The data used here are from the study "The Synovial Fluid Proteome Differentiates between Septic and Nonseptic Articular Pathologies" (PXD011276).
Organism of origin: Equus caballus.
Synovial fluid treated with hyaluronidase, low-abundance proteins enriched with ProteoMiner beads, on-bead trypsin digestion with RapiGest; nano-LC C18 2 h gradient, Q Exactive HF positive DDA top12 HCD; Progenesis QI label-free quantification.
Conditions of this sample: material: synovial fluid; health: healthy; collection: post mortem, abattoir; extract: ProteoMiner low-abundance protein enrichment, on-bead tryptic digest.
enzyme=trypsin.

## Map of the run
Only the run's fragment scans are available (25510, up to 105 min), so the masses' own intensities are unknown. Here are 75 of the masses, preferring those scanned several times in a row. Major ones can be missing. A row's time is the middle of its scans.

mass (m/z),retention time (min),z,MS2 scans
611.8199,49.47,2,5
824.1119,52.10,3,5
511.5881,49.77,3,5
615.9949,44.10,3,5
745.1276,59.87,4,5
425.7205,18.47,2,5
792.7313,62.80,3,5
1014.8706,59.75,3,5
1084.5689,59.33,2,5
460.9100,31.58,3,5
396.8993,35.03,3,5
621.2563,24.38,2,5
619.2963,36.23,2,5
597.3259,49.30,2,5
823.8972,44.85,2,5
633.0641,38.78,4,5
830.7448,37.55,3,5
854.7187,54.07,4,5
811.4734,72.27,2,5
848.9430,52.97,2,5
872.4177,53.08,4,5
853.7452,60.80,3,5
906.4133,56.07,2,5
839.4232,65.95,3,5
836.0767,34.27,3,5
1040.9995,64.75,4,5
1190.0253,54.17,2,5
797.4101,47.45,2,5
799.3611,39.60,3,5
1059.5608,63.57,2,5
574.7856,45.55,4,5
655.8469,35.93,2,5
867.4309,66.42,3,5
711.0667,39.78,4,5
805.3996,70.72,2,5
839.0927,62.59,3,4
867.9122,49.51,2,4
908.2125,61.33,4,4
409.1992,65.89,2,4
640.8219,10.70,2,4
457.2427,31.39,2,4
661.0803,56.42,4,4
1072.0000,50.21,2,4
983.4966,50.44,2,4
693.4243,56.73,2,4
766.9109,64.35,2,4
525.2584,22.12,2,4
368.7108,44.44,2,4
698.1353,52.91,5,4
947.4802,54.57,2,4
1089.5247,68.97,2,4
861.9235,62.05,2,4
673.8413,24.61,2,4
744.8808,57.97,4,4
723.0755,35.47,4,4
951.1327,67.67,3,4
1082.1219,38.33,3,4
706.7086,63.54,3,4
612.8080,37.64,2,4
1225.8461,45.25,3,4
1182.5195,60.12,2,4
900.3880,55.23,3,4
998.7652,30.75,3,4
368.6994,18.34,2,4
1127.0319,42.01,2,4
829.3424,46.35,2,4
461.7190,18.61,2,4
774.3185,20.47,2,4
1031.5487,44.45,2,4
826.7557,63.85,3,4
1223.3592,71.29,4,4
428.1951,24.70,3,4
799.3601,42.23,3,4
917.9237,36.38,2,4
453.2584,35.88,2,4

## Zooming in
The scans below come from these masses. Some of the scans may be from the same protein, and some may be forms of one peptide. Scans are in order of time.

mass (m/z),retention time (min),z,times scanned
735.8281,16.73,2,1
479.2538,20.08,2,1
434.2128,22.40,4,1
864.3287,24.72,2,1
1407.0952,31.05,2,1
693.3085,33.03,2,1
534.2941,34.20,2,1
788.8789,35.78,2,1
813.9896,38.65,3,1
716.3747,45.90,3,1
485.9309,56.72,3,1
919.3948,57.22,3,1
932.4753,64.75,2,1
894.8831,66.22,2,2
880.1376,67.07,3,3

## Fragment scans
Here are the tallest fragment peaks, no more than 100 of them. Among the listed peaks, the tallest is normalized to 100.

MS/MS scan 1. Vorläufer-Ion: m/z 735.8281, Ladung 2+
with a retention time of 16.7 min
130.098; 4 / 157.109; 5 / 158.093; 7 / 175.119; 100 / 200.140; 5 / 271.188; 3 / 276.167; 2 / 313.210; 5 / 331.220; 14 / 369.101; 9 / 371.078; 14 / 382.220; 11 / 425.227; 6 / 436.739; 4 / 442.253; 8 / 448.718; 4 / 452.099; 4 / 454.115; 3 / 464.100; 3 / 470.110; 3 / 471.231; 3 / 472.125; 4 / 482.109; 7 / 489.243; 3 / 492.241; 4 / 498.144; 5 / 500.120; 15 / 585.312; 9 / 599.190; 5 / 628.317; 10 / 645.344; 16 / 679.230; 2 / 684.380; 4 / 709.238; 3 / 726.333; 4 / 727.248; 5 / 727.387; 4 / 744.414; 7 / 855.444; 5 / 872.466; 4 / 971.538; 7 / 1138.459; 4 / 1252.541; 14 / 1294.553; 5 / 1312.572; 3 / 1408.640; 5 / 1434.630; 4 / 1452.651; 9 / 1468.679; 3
Top hit: SGSDEVQVGQERR with an aluminium ion in place of three protons (+23.958 Da); the site is not settled
Match confidence: high, 90%
Other candidates: nothing close
From: Complement C3 (C3, A0A9L0RG95)
Peaks accounted for:
| m/z | ion |
|---|---|
| 157.109 | y1-H2O |
| 158.093 | y1-NH3 |
| 175.119 | y1 |
| 313.210 | y2-H2O |
| 331.220 | y2 |
| 371.078 | b4 |
| 436.739 | y7(2+) |
| 442.253 | y3-H2O |
| 471.231 | internal-GQER |
| 472.125 | a5 |
| 482.109 | b5-H2O |
| 500.120 | b5 |
| 599.190 | b6 |
| 628.317 | y5-NH3 |
| 645.344 | y5 |
| 709.238 | b7-H2O |
| 727.248 | b7 |
| 727.387 | y6-NH3 |
| 744.414 | y6 |
| 855.444 | y7-NH3 |
| 872.466 | y7 |
| 971.538 | y8 |

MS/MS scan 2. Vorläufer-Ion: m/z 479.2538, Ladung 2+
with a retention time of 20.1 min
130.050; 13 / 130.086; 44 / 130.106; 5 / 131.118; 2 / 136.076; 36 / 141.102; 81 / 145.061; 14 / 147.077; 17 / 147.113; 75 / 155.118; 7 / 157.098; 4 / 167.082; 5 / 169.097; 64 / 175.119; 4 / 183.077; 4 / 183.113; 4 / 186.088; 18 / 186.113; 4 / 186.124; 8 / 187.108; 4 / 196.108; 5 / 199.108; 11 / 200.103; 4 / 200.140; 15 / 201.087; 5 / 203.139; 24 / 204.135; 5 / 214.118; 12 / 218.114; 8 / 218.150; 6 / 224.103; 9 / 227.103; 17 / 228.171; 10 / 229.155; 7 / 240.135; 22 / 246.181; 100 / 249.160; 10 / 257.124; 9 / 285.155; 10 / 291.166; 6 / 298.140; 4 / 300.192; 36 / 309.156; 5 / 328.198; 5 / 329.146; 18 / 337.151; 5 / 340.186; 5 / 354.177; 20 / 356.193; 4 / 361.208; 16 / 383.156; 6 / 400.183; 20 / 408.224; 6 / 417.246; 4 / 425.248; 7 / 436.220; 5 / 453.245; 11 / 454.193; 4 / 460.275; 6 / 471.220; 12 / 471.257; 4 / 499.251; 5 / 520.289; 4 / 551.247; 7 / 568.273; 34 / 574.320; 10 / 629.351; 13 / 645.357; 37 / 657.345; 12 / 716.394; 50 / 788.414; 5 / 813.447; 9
Top hit: GSPAANVDVK
Match confidence: very high, 99%
Other candidates: nothing close
From: Transthyretin (TTR, F6UL68)
Peaks accounted for:
| m/z | ion |
|---|---|
| 130.086 | y1-NH3 |
| 145.061 | b2 |
| 147.113 | y1 |
| 214.118 | a3 |
| 224.103 | b3-H2O |
| 228.171 | y2-H2O |
| 229.155 | y2-NH3 |
| 240.135 | internal-PAA |
| 246.181 | y2 |
| 257.124 | internal-AAN |
| 285.155 | internal-ANV |
| 329.146 | internal-NVD |
| 354.177 | internal-PAAN |
| 356.193 | internal-AANV |
| 361.208 | y3 |
| 400.183 | internal-ANVD |
| 453.245 | internal-PAANV |
| 460.275 | y4 |
| 568.273 | internal-PAANVD |
| 574.320 | y5 |
| 645.357 | y6 |
| 716.394 | y7 |
| 813.447 | y8 |

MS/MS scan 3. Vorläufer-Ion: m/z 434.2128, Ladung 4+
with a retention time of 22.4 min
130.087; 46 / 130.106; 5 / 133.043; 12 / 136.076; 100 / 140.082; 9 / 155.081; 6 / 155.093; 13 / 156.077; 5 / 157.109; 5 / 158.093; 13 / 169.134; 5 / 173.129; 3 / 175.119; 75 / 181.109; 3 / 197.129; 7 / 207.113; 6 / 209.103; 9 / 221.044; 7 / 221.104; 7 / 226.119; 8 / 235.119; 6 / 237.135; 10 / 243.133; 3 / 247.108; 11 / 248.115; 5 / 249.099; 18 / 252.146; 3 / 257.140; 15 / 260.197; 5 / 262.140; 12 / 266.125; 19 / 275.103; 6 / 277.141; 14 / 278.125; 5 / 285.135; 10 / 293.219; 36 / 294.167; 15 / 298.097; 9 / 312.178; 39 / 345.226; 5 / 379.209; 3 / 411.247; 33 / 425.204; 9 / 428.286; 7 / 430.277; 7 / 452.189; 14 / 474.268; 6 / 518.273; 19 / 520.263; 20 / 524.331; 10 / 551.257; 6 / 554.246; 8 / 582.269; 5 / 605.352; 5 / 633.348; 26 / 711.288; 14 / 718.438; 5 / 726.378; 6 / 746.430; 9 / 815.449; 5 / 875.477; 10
Top hit: HQADVC(cam)HAYQIVHR
Match confidence: very high, 99%
Other candidates: nothing close
From: Legumain (LGMN, F6QSX9)
Peaks accounted for:
| m/z | ion |
|---|---|
| 133.043 | Imm-C(cam) |
| 136.076 | Imm-Y |
| 157.109 | y1-H2O |
| 158.093 | y1-NH3 |
| 175.119 | y1 |
| 181.109 | internal-HA-CO |
| 209.103 | internal-HA |
| 237.135 | internal-VH |
| 248.115 | b2-H2O |
| 249.099 | b2-NH3 |
| 266.125 | b2 |
| 294.167 | y2-H2O |
| 298.097 | internal-C(cam)H |
| 312.178 | y2 |
| 411.247 | y3 |
| 452.189 | b4 |
| 524.331 | y4 |
| 551.257 | b5 |
| 711.288 | b6 |
| 815.449 | y6 |

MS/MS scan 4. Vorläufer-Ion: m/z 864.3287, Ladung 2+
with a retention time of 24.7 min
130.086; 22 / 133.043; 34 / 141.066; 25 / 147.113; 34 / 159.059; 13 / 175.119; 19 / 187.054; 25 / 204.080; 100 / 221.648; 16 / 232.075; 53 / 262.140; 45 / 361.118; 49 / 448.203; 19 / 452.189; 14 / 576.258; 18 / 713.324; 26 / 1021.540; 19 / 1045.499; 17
Top hit: C(cam)AEESC(cam)FMHQADDK
Match confidence: very high, 99%
Other candidates: nothing close
From: Complement C3 (C3, A0A9L0RG95)
Peaks accounted for:
| m/z | ion |
|---|---|
| 130.086 | y1-NH3 |
| 133.043 | a1 |
| 147.113 | y1 |
| 204.080 | a2 |
| 232.075 | b2 |
| 262.140 | y2 |
| 361.118 | b3 |
| 448.203 | y4 |
| 452.189 | internal-HQAD |
| 576.258 | y5 |
| 713.324 | y6 |

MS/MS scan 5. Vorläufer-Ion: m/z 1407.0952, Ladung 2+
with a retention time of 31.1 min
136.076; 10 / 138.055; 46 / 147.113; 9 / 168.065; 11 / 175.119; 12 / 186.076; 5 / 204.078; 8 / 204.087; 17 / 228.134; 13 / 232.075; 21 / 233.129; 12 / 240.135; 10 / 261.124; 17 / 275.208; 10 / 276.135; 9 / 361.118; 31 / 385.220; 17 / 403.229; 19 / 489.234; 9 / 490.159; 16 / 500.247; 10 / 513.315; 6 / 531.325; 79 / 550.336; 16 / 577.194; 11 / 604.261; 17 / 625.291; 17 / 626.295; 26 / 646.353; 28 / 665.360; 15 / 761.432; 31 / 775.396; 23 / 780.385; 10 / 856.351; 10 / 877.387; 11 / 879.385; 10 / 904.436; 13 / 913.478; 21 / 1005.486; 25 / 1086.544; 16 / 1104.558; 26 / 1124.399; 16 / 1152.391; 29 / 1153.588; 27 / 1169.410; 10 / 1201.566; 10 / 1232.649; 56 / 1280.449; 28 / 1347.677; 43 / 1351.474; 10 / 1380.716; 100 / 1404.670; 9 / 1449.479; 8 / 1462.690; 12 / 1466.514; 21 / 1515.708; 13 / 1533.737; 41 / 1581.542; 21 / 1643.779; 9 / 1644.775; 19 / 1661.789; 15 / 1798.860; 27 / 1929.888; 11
Against scan 4, the neutral mass is about 1085.53 Da heavier. The peaks in common include that scan's b2, b3 and y1. Shifted by that mass: scan 4's y2 to 1347.677 (y11 here), y4 to 1533.737 (y13 here), y5 to 1661.789 (y14 here), y6 to 1798.860 (y15 here).
Top hit: C(cam)AEESC(cam)FMHQADDKVTEEDRLDK
Match confidence: very high, 99%
Other candidates: nothing close
From: Complement C3 (C3, A0A9L0RG95)
Peaks accounted for:
| m/z | ion |
|---|---|
| 147.113 | y1 |
| 204.078 | a2 |
| 232.075 | b2 |
| 361.118 | b3 |
| 385.220 | internal-DRL |
| 490.159 | b4 |
| 500.247 | internal-DRLD |
| 513.315 | y4-H2O |
| 531.325 | y4 |
| 577.194 | b5 |
| 646.353 | y5 |
| 775.396 | y6 |
| 904.436 | y7 |
| 1005.486 | y8 |
| 1086.544 | y9-H2O |
| 1104.558 | y9 |
| 1124.399 | a9 |
| 1152.391 | b9 |
| 1232.649 | y10 |
| 1280.449 | b10 |
| 1347.677 | y11 |
| 1449.479 | b12-NH3 |
| 1462.690 | y12 |
| 1466.514 | b12 |
| 1533.737 | y13 |
| 1581.542 | b13 |
| 1643.779 | y14-H2O |
| 1644.775 | y14-NH3 |
| 1661.789 | y14 |
| 1798.860 | y15 |
| 1929.888 | y16 |

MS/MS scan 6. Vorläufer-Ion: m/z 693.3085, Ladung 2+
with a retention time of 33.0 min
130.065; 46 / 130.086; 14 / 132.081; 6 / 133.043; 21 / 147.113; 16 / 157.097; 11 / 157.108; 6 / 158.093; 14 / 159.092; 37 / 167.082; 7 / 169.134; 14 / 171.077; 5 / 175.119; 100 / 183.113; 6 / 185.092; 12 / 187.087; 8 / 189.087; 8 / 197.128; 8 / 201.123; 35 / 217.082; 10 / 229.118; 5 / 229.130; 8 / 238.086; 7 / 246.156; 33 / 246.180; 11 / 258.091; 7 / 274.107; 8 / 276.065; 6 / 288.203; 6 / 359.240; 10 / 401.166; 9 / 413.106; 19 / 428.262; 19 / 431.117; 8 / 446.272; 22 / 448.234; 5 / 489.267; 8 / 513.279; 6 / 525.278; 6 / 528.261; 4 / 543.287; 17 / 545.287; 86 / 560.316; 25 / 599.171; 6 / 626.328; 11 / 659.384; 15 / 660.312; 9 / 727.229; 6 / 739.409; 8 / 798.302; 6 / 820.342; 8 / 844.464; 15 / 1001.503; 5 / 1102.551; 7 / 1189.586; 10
Top hit: DIC(cam)EGQVNSLAR with an aluminium ion in place of three protons (+23.958 Da); the site is not settled
Match confidence: high, 90%
Other candidates: nothing close
From: Complement C3 (C3, A0A9L0RG95)
Peaks accounted for:
| m/z | ion |
|---|---|
| 133.043 | Imm-C(cam) |
| 157.108 | y1-H2O |
| 158.093 | y1-NH3 |
| 175.119 | y1 |
| 229.130 | y2-NH3 |
| 246.156 | y2 |
| 359.240 | y3 |
| 413.106 | b3 |
| 428.262 | y4-H2O |
| 446.272 | y4 |
| 543.287 | y5-NH3 |
| 560.316 | y5 |
| 599.171 | b5 |
| 659.384 | y6 |
| 727.229 | b6 |
| 844.464 | y8 |

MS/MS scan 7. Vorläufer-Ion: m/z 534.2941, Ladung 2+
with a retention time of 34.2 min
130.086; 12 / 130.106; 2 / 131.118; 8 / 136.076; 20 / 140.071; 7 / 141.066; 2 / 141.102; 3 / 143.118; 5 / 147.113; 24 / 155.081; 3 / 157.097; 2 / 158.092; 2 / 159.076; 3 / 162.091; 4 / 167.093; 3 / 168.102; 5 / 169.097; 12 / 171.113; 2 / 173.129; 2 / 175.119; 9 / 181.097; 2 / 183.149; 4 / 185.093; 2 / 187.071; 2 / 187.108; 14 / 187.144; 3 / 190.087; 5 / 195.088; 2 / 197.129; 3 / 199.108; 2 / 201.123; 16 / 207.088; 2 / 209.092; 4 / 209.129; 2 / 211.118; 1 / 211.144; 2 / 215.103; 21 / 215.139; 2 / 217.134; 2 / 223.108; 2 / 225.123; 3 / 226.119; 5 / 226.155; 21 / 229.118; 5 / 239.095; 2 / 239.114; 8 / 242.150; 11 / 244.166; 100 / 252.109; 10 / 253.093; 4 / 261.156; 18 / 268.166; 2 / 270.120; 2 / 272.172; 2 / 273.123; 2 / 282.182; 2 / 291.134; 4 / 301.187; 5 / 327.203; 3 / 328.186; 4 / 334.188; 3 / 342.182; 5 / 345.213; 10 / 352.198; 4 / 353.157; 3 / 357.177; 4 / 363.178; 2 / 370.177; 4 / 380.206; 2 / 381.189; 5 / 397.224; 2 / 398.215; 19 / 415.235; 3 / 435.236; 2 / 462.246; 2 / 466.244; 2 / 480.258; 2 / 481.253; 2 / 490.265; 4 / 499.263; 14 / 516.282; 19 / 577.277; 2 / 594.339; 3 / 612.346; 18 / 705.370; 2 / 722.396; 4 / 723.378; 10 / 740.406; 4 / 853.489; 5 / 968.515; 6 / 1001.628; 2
Top hit: VDLQLTHNK
Match confidence: very high, 99%
Other candidates: nothing close
From: Lumican (LUM, A0A9L0T021)
Peaks accounted for:
| m/z | ion |
|---|---|
| 130.086 | y1-NH3 |
| 147.113 | y1 |
| 187.108 | a2 |
| 215.103 | b2 |
| 261.156 | y2 |
| 328.186 | b3 |
| 334.188 | internal-LTH-H2O |
| 352.198 | internal-LTH |
| 353.157 | internal-THN |
| 357.177 | internal-DLQ |
| 380.206 | y3-H2O |
| 381.189 | y3-NH3 |
| 398.215 | y3 |
| 466.244 | internal-LTHN |
| 480.258 | internal-QLTH |
| 481.253 | y4-H2O |
| 499.263 | y4 |
| 594.339 | y5-H2O |
| 612.346 | y5 |
| 722.396 | y6-H2O |
| 723.378 | y6-NH3 |
| 740.406 | y6 |
| 853.489 | y7 |
| 968.515 | y8 |

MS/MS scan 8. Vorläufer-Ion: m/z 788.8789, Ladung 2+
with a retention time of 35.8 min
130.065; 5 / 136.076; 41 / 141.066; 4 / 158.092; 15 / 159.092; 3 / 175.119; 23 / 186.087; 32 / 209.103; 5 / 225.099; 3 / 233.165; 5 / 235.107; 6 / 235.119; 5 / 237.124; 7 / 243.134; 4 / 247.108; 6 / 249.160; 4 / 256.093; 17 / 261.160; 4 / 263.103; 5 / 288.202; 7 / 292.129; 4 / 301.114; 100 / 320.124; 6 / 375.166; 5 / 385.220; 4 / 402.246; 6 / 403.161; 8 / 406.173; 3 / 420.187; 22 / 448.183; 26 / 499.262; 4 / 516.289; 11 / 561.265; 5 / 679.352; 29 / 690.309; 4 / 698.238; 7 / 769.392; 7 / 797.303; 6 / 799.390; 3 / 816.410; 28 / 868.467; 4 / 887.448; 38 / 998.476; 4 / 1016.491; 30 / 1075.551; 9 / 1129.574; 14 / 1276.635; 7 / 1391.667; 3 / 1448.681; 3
Top hit: (cam)-AGDFLEAHYNNLR
Match confidence: high, 90%
Other candidates: nothing close
From: Complement C3 (C3, A0A9L0RG95)
Peaks accounted for:
| m/z | ion |
|---|---|
| 136.076 | Imm-Y |
| 158.092 | a2 |
| 175.119 | y1 |
| 186.087 | b2 |
| 209.103 | internal-AH |
| 233.165 | internal-FL-CO |
| 235.107 | internal-DF-CO |
| 243.134 | internal-LE |
| 261.160 | internal-FL |
| 263.103 | internal-DF |
| 288.202 | y2 |
| 301.114 | b3 |
| 320.124 | internal-GDF |
| 385.220 | y3-NH3 |
| 402.246 | y3 |
| 420.187 | a4 |
| 448.183 | b4 |
| 499.262 | y4-NH3 |
| 516.289 | y4 |
| 561.265 | b5 |
| 679.352 | y5 |
| 690.309 | b6 |
| 799.390 | y6-NH3 |
| 816.410 | y6 |
| 887.448 | y7 |
| 998.476 | y8-H2O |
| 1016.491 | y8 |
| 1129.574 | y9 |
| 1276.635 | y10 |
| 1391.667 | y11 |
| 1448.681 | y12 |

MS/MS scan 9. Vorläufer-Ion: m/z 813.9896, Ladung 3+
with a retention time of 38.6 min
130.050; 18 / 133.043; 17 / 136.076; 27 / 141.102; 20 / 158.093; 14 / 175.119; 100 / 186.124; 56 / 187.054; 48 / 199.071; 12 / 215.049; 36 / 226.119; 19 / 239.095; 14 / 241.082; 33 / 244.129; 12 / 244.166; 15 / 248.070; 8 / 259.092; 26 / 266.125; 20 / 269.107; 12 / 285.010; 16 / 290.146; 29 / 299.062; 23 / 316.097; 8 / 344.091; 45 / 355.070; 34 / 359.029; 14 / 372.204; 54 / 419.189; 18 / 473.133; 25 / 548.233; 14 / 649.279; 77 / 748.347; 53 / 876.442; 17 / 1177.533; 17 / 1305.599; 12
Top hit: C(pyrocam)AEESC(cam)FMHQADDKVTEEDR
Match confidence: moderate, 75%
Other candidates: something unlisted [very low, 25%]
From: Complement C3 (C3, A0A9L0RG95), if the peptide is right
Peaks accounted for:
| m/z | ion |
|---|---|
| 133.043 | Imm-C(cam) |
| 158.093 | y1-NH3 |
| 175.119 | y1 |
| 187.054 | a2 |
| 215.049 | b2 |
| 241.082 | internal-EE-H2O |
| 244.129 | internal-DK |
| 248.070 | internal-SC(cam) |
| 259.092 | internal-EE |
| 266.125 | internal-HQ |
| 269.107 | internal-MH |
| 290.146 | y2 |
| 316.097 | a3 |
| 344.091 | b3 |
| 419.189 | y3 |
| 473.133 | b4 |
| 548.233 | y4 |
| 649.279 | y5 |
| 748.347 | y6 |
| 876.442 | y7 |
| 1177.533 | y10 |
| 1305.599 | y11 |

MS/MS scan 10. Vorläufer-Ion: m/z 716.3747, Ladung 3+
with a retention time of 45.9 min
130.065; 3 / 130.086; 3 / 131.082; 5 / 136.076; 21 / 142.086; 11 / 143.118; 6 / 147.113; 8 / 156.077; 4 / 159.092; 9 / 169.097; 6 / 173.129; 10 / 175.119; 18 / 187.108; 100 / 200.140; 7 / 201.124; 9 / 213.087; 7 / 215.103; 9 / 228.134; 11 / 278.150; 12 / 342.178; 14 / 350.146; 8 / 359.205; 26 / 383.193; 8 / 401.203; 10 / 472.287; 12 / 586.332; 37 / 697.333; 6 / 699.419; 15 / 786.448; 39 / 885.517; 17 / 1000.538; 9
Top hit: DVPDHKDLNLDVSINLPSR
Match confidence: very high, 99%
Other candidates: nothing close
From: Complement C3 (C3, A0A9L0RG95) (or a close relative)
Peaks accounted for:
| m/z | ion |
|---|---|
| 173.129 | internal-SI-CO |
| 175.119 | y1 |
| 187.108 | a2 |
| 201.124 | internal-SI |
| 213.087 | internal-PD |
| 215.103 | b2 |
| 228.134 | y4-NH3(2+) |
| 342.178 | y3-NH3 |
| 350.146 | internal-PDH |
| 359.205 | y3 |
| 472.287 | y4 |
| 586.332 | y5 |
| 699.419 | y6 |
| 786.448 | y7 |
| 885.517 | y8 |
| 1000.538 | y9 |

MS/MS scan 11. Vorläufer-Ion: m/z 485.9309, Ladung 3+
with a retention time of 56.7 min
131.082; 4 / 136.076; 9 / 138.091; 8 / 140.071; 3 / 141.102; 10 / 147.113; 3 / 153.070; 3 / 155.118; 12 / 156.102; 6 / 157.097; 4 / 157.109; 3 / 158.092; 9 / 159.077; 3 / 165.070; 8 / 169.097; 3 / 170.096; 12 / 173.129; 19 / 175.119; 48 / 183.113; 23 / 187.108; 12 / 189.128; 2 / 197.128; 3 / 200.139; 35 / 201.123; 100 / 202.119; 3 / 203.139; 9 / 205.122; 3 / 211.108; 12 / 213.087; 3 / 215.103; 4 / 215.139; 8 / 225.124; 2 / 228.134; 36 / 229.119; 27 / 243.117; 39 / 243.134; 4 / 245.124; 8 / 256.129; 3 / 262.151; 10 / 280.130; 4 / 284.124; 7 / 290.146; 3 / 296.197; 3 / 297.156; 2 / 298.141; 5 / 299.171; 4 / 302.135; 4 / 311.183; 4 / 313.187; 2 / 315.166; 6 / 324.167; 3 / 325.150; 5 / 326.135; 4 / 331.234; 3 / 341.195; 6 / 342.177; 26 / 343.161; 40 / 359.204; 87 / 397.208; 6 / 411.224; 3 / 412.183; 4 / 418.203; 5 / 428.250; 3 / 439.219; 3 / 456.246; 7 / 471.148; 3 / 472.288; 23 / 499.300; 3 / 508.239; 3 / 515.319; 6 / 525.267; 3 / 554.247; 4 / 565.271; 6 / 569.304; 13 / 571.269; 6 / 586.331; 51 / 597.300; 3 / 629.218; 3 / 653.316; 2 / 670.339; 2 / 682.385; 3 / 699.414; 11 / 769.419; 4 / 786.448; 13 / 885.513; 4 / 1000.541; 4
Relative to scan 10, the neutral mass is about 691.33 Da lighter. Shared peaks include that scan's y1, y3, y4, y5, y6, y7, y8 and y9.
Top hit: DLNLDVSINLPSR
Match confidence: very high, 99%
Other candidates: nothing close
From: Complement C3 (C3, A0A9L0RG95)
Peaks accounted for:
| m/z | ion |
|---|---|
| 157.109 | y1-H2O |
| 158.092 | y1-NH3 |
| 169.097 | internal-VS-H2O |
| 175.119 | y1 |
| 187.108 | internal-VS |
| 201.123 | a2 |
| 211.108 | b2-H2O |
| 215.103 | internal-DV |
| 228.134 | y4-NH3(2+) |
| 229.119 | b2 |
| 245.124 | y2-NH3 |
| 262.151 | y2 |
| 284.124 | internal-DVS-H2O |
| 302.135 | internal-DVS |
| 315.166 | a3 |
| 325.150 | b3-H2O |
| 326.135 | b3-NH3 |
| 341.195 | y3-H2O |
| 342.177 | y3-NH3 |
| 343.161 | b3 |
| 359.204 | y3 |
| 428.250 | a4 |
| 439.219 | b4-NH3 |
| 456.246 | b4 |
| 472.288 | y4 |
| 554.247 | b5-NH3 |
| 569.304 | y5-NH3 |
| 571.269 | b5 |
| 586.331 | y5 |
| 653.316 | b6-NH3 |
| 670.339 | b6 |
| 682.385 | y6-NH3 |
| 699.414 | y6 |
| 769.419 | y7-NH3 |
| 786.448 | y7 |
| 885.513 | y8 |
| 1000.541 | y9 |

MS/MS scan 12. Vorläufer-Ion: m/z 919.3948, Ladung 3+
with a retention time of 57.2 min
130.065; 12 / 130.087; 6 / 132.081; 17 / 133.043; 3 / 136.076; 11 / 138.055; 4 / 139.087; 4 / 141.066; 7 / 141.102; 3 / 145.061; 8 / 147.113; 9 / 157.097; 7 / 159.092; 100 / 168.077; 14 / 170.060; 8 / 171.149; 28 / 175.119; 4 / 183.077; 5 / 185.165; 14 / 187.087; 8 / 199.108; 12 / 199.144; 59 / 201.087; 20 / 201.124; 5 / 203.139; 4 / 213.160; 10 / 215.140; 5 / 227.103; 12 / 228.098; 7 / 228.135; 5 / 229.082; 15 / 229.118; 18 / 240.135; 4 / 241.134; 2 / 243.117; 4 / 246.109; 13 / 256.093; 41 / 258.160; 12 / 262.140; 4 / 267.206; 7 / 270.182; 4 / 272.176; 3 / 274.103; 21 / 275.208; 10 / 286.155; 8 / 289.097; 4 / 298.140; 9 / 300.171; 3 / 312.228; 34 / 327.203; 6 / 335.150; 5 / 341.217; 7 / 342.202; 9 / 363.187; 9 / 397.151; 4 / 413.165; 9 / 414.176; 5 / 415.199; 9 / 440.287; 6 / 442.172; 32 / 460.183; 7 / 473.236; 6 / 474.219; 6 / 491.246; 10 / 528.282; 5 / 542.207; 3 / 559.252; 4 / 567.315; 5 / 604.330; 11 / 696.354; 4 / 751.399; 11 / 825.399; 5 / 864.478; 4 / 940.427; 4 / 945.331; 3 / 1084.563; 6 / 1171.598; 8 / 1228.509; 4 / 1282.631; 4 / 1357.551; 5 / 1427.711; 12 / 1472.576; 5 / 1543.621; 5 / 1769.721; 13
Top hit: (cam)-DTWVELWPEADEC(cam)QDEEYEKK
Match confidence: moderate, 70%
Other candidates: something unlisted [very low, 30%]
From: Complement C3 (C3, A0A9L0RG95), if the peptide is right
Peaks accounted for:
| m/z | ion |
|---|---|
| 130.087 | y1-NH3 |
| 133.043 | Imm-C(cam) |
| 136.076 | Imm-Y |
| 145.061 | a1 |
| 147.113 | y1 |
| 159.092 | Imm-W |
| 246.109 | a2 |
| 256.093 | b2-H2O |
| 274.103 | b2 |
| 275.208 | y2 |
| 298.140 | internal-PEA |
| 342.202 | internal-VEL |
| 413.165 | internal-PEAD |
| 415.199 | internal-WVE |
| 442.172 | b3-H2O |
| 460.183 | b3 |
| 528.282 | internal-WVEL |
| 542.207 | internal-PEADE |
| 559.252 | b4 |
| 567.315 | y4 |
| 696.354 | y5 |
| 825.399 | y6 |
| 940.427 | y7 |
| 1228.509 | y9 |
| 1357.551 | y10 |
| 1472.576 | y11 |
| 1543.621 | y12 |
| 1769.721 | y14 |

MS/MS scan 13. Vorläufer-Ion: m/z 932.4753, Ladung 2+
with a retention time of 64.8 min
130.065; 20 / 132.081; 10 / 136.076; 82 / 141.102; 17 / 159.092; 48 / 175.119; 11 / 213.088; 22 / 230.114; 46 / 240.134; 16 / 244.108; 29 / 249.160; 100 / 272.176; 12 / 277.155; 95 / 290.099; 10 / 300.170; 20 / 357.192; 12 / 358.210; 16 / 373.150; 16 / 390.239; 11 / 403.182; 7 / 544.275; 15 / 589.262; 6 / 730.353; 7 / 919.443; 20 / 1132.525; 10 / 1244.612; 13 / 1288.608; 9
Top hit: YLIWGVSSDLWGEKPN
Match confidence: high, 90%
Other candidates: nothing close
From: Complement C3 (C3, A0A9L0RG95)
Peaks accounted for:
| m/z | ion |
|---|---|
| 136.076 | Imm-Y |
| 159.092 | Imm-W |
| 213.088 | y2-NH3 |
| 230.114 | y2 |
| 244.108 | internal-WG |
| 249.160 | a2 |
| 272.176 | internal-IW-CO |
| 277.155 | b2 |
| 290.099 | internal-SSD |
| 300.170 | internal-IW |
| 357.192 | internal-IWG |
| 358.210 | y3 |
| 373.150 | internal-WGE |
| 390.239 | b3 |
| 403.182 | internal-SSDL |
| 544.275 | y5 |
| 730.353 | y6 |
| 1132.525 | y10 |
| 1288.608 | y12 |

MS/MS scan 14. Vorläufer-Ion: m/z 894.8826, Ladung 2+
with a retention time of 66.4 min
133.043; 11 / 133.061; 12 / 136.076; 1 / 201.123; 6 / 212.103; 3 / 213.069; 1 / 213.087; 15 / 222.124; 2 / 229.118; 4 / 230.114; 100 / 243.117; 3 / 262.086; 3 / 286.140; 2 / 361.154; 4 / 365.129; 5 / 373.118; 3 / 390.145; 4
Top hit: DLGSFSENM(ox)VVFGC(cam)PN
Match confidence: high, 90%
Other candidates: nothing close
From: Complement C3 (C3, A0A9L0RG95)
Peaks accounted for:
| m/z | ion |
|---|---|
| 133.043 | Imm-C(cam) |
| 133.061 | y1 |
| 201.123 | a2 |
| 212.103 | y2-H2O |
| 213.087 | y2-NH3 |
| 229.118 | b2 |
| 230.114 | y2 |
| 262.086 | internal-NM(ox) |
| 286.140 | b3 |
| 361.154 | internal-NM(ox)V |
| 365.129 | internal-FGC(cam) |
| 373.118 | y3-NH3 |
| 390.145 | y3 |

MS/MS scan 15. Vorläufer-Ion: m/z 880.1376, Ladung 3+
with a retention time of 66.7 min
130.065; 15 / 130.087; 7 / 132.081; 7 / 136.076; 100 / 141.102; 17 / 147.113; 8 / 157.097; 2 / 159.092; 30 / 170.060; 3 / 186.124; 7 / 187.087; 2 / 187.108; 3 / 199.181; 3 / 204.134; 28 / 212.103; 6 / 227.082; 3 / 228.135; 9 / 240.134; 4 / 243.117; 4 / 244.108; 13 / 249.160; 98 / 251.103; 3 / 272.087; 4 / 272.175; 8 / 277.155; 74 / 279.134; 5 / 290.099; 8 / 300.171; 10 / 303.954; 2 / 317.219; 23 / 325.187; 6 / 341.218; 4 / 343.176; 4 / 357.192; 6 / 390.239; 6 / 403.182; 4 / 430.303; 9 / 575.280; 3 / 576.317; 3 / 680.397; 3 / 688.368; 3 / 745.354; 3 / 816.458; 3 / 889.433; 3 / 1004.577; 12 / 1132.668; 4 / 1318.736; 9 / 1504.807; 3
Compared with scan 13, this peptide measures about 774.45 Da heavier. The peaks in common include scan 13's b2 and b3. Shifted by that mass: scan 13's y2 to 1004.577 (y9 here), y3 to 1132.668 (y10 here), y5 to 1318.736 (y12 here), y6 to 1504.807 (y13 here).
Top hit: YLIWGVSSDLWGEKPNISYIIGK
Match confidence: very high, 99%
Other candidates: nothing close
From: Complement C3 (C3, A0A9L0RG95)
Peaks accounted for:
| m/z | ion |
|---|---|
| 130.087 | y1-NH3 |
| 136.076 | Imm-Y |
| 147.113 | y1 |
| 157.097 | internal-GV |
| 159.092 | Imm-W |
| 186.124 | y2-H2O |
| 187.108 | y2-NH3 |
| 204.134 | y2 |
| 212.103 | internal-PN |
| 228.135 | internal-NI |
| 244.108 | internal-WG |
| 249.160 | a2 |
| 251.103 | internal-SY |
| 272.087 | internal-SSD-H2O |
| 272.175 | internal-IW-CO |
| 277.155 | b2 |
| 290.099 | internal-SSD |
| 300.171 | internal-IW |
| 317.219 | y3 |
| 325.187 | internal-PNI |
| 343.176 | internal-WGV |
| 357.192 | internal-IWG |
| 390.239 | b3 |
| 403.182 | internal-SSDL |
| 430.303 | y4 |
| 575.280 | internal-PNISY |
| 576.317 | b4 |
| 680.397 | y6 |
| 688.368 | internal-PNISYI |
| 1004.577 | y9 |
| 1132.668 | y10 |
| 1318.736 | y12 |
| 1504.807 | y13 |

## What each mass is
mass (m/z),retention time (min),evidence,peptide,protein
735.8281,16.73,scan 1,"SGSDEVQVGQERR, carrying an aluminium ion in place of three protons (+23.958 Da) at an undetermined site",Complement C3 (A0A9L0RG95)
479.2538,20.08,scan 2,GSPAANVDVK,TTR
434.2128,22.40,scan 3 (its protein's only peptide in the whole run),HQADVC(cam)HAYQIVHR,LGMN (rests on one peptide)
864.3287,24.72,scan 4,C(cam)AEESC(cam)FMHQADDK,Complement C3 (A0A9L0RG95)
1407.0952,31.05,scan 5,C(cam)AEESC(cam)FMHQADDKVTEEDRLDK,Complement C3 (A0A9L0RG95)
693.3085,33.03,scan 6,"DIC(cam)EGQVNSLAR, carrying an aluminium ion in place of three protons (+23.958 Da) at an undetermined site",Complement C3 (A0A9L0RG95)
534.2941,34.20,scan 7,VDLQLTHNK,LUM
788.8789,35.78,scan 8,(cam)-AGDFLEAHYNNLR,Complement C3 (A0A9L0RG95)
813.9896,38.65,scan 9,C(pyrocam)AEESC(cam)FMHQADDKVTEEDR (uncertain),"Complement C3 (A0A9L0RG95), if the peptide is right"
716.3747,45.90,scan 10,DVPDHKDLNLDVSINLPSR,Complement C3 (A0A9L0RG95) (or a close relative)
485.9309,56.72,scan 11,DLNLDVSINLPSR,Complement C3 (A0A9L0RG95)
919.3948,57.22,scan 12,(cam)-DTWVELWPEADEC(cam)QDEEYEKK (uncertain),"Complement C3 (A0A9L0RG95), if the peptide is right"
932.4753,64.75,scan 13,YLIWGVSSDLWGEKPN,Complement C3 (A0A9L0RG95)
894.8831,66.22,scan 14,DLGSFSENM(ox)VVFGC(cam)PN,Complement C3 (A0A9L0RG95)
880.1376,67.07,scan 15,YLIWGVSSDLWGEKPNISYIIGK,Complement C3 (A0A9L0RG95)

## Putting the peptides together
- Scans 1, 4, 5, 6, 8, 10, 11, 13, 14 and 15: 10 peptides of Complement C3 (C3, A0A9L0RG95). These scans cover residues 1229-1240, 1245-1257, 1358-1376, 1586-1608, 1644-1656, 1675-1697 and 1721-1736 of its 1736 residues. 1 of the peptides could also come from a close relative. Scans 9 and 12 may belong here too.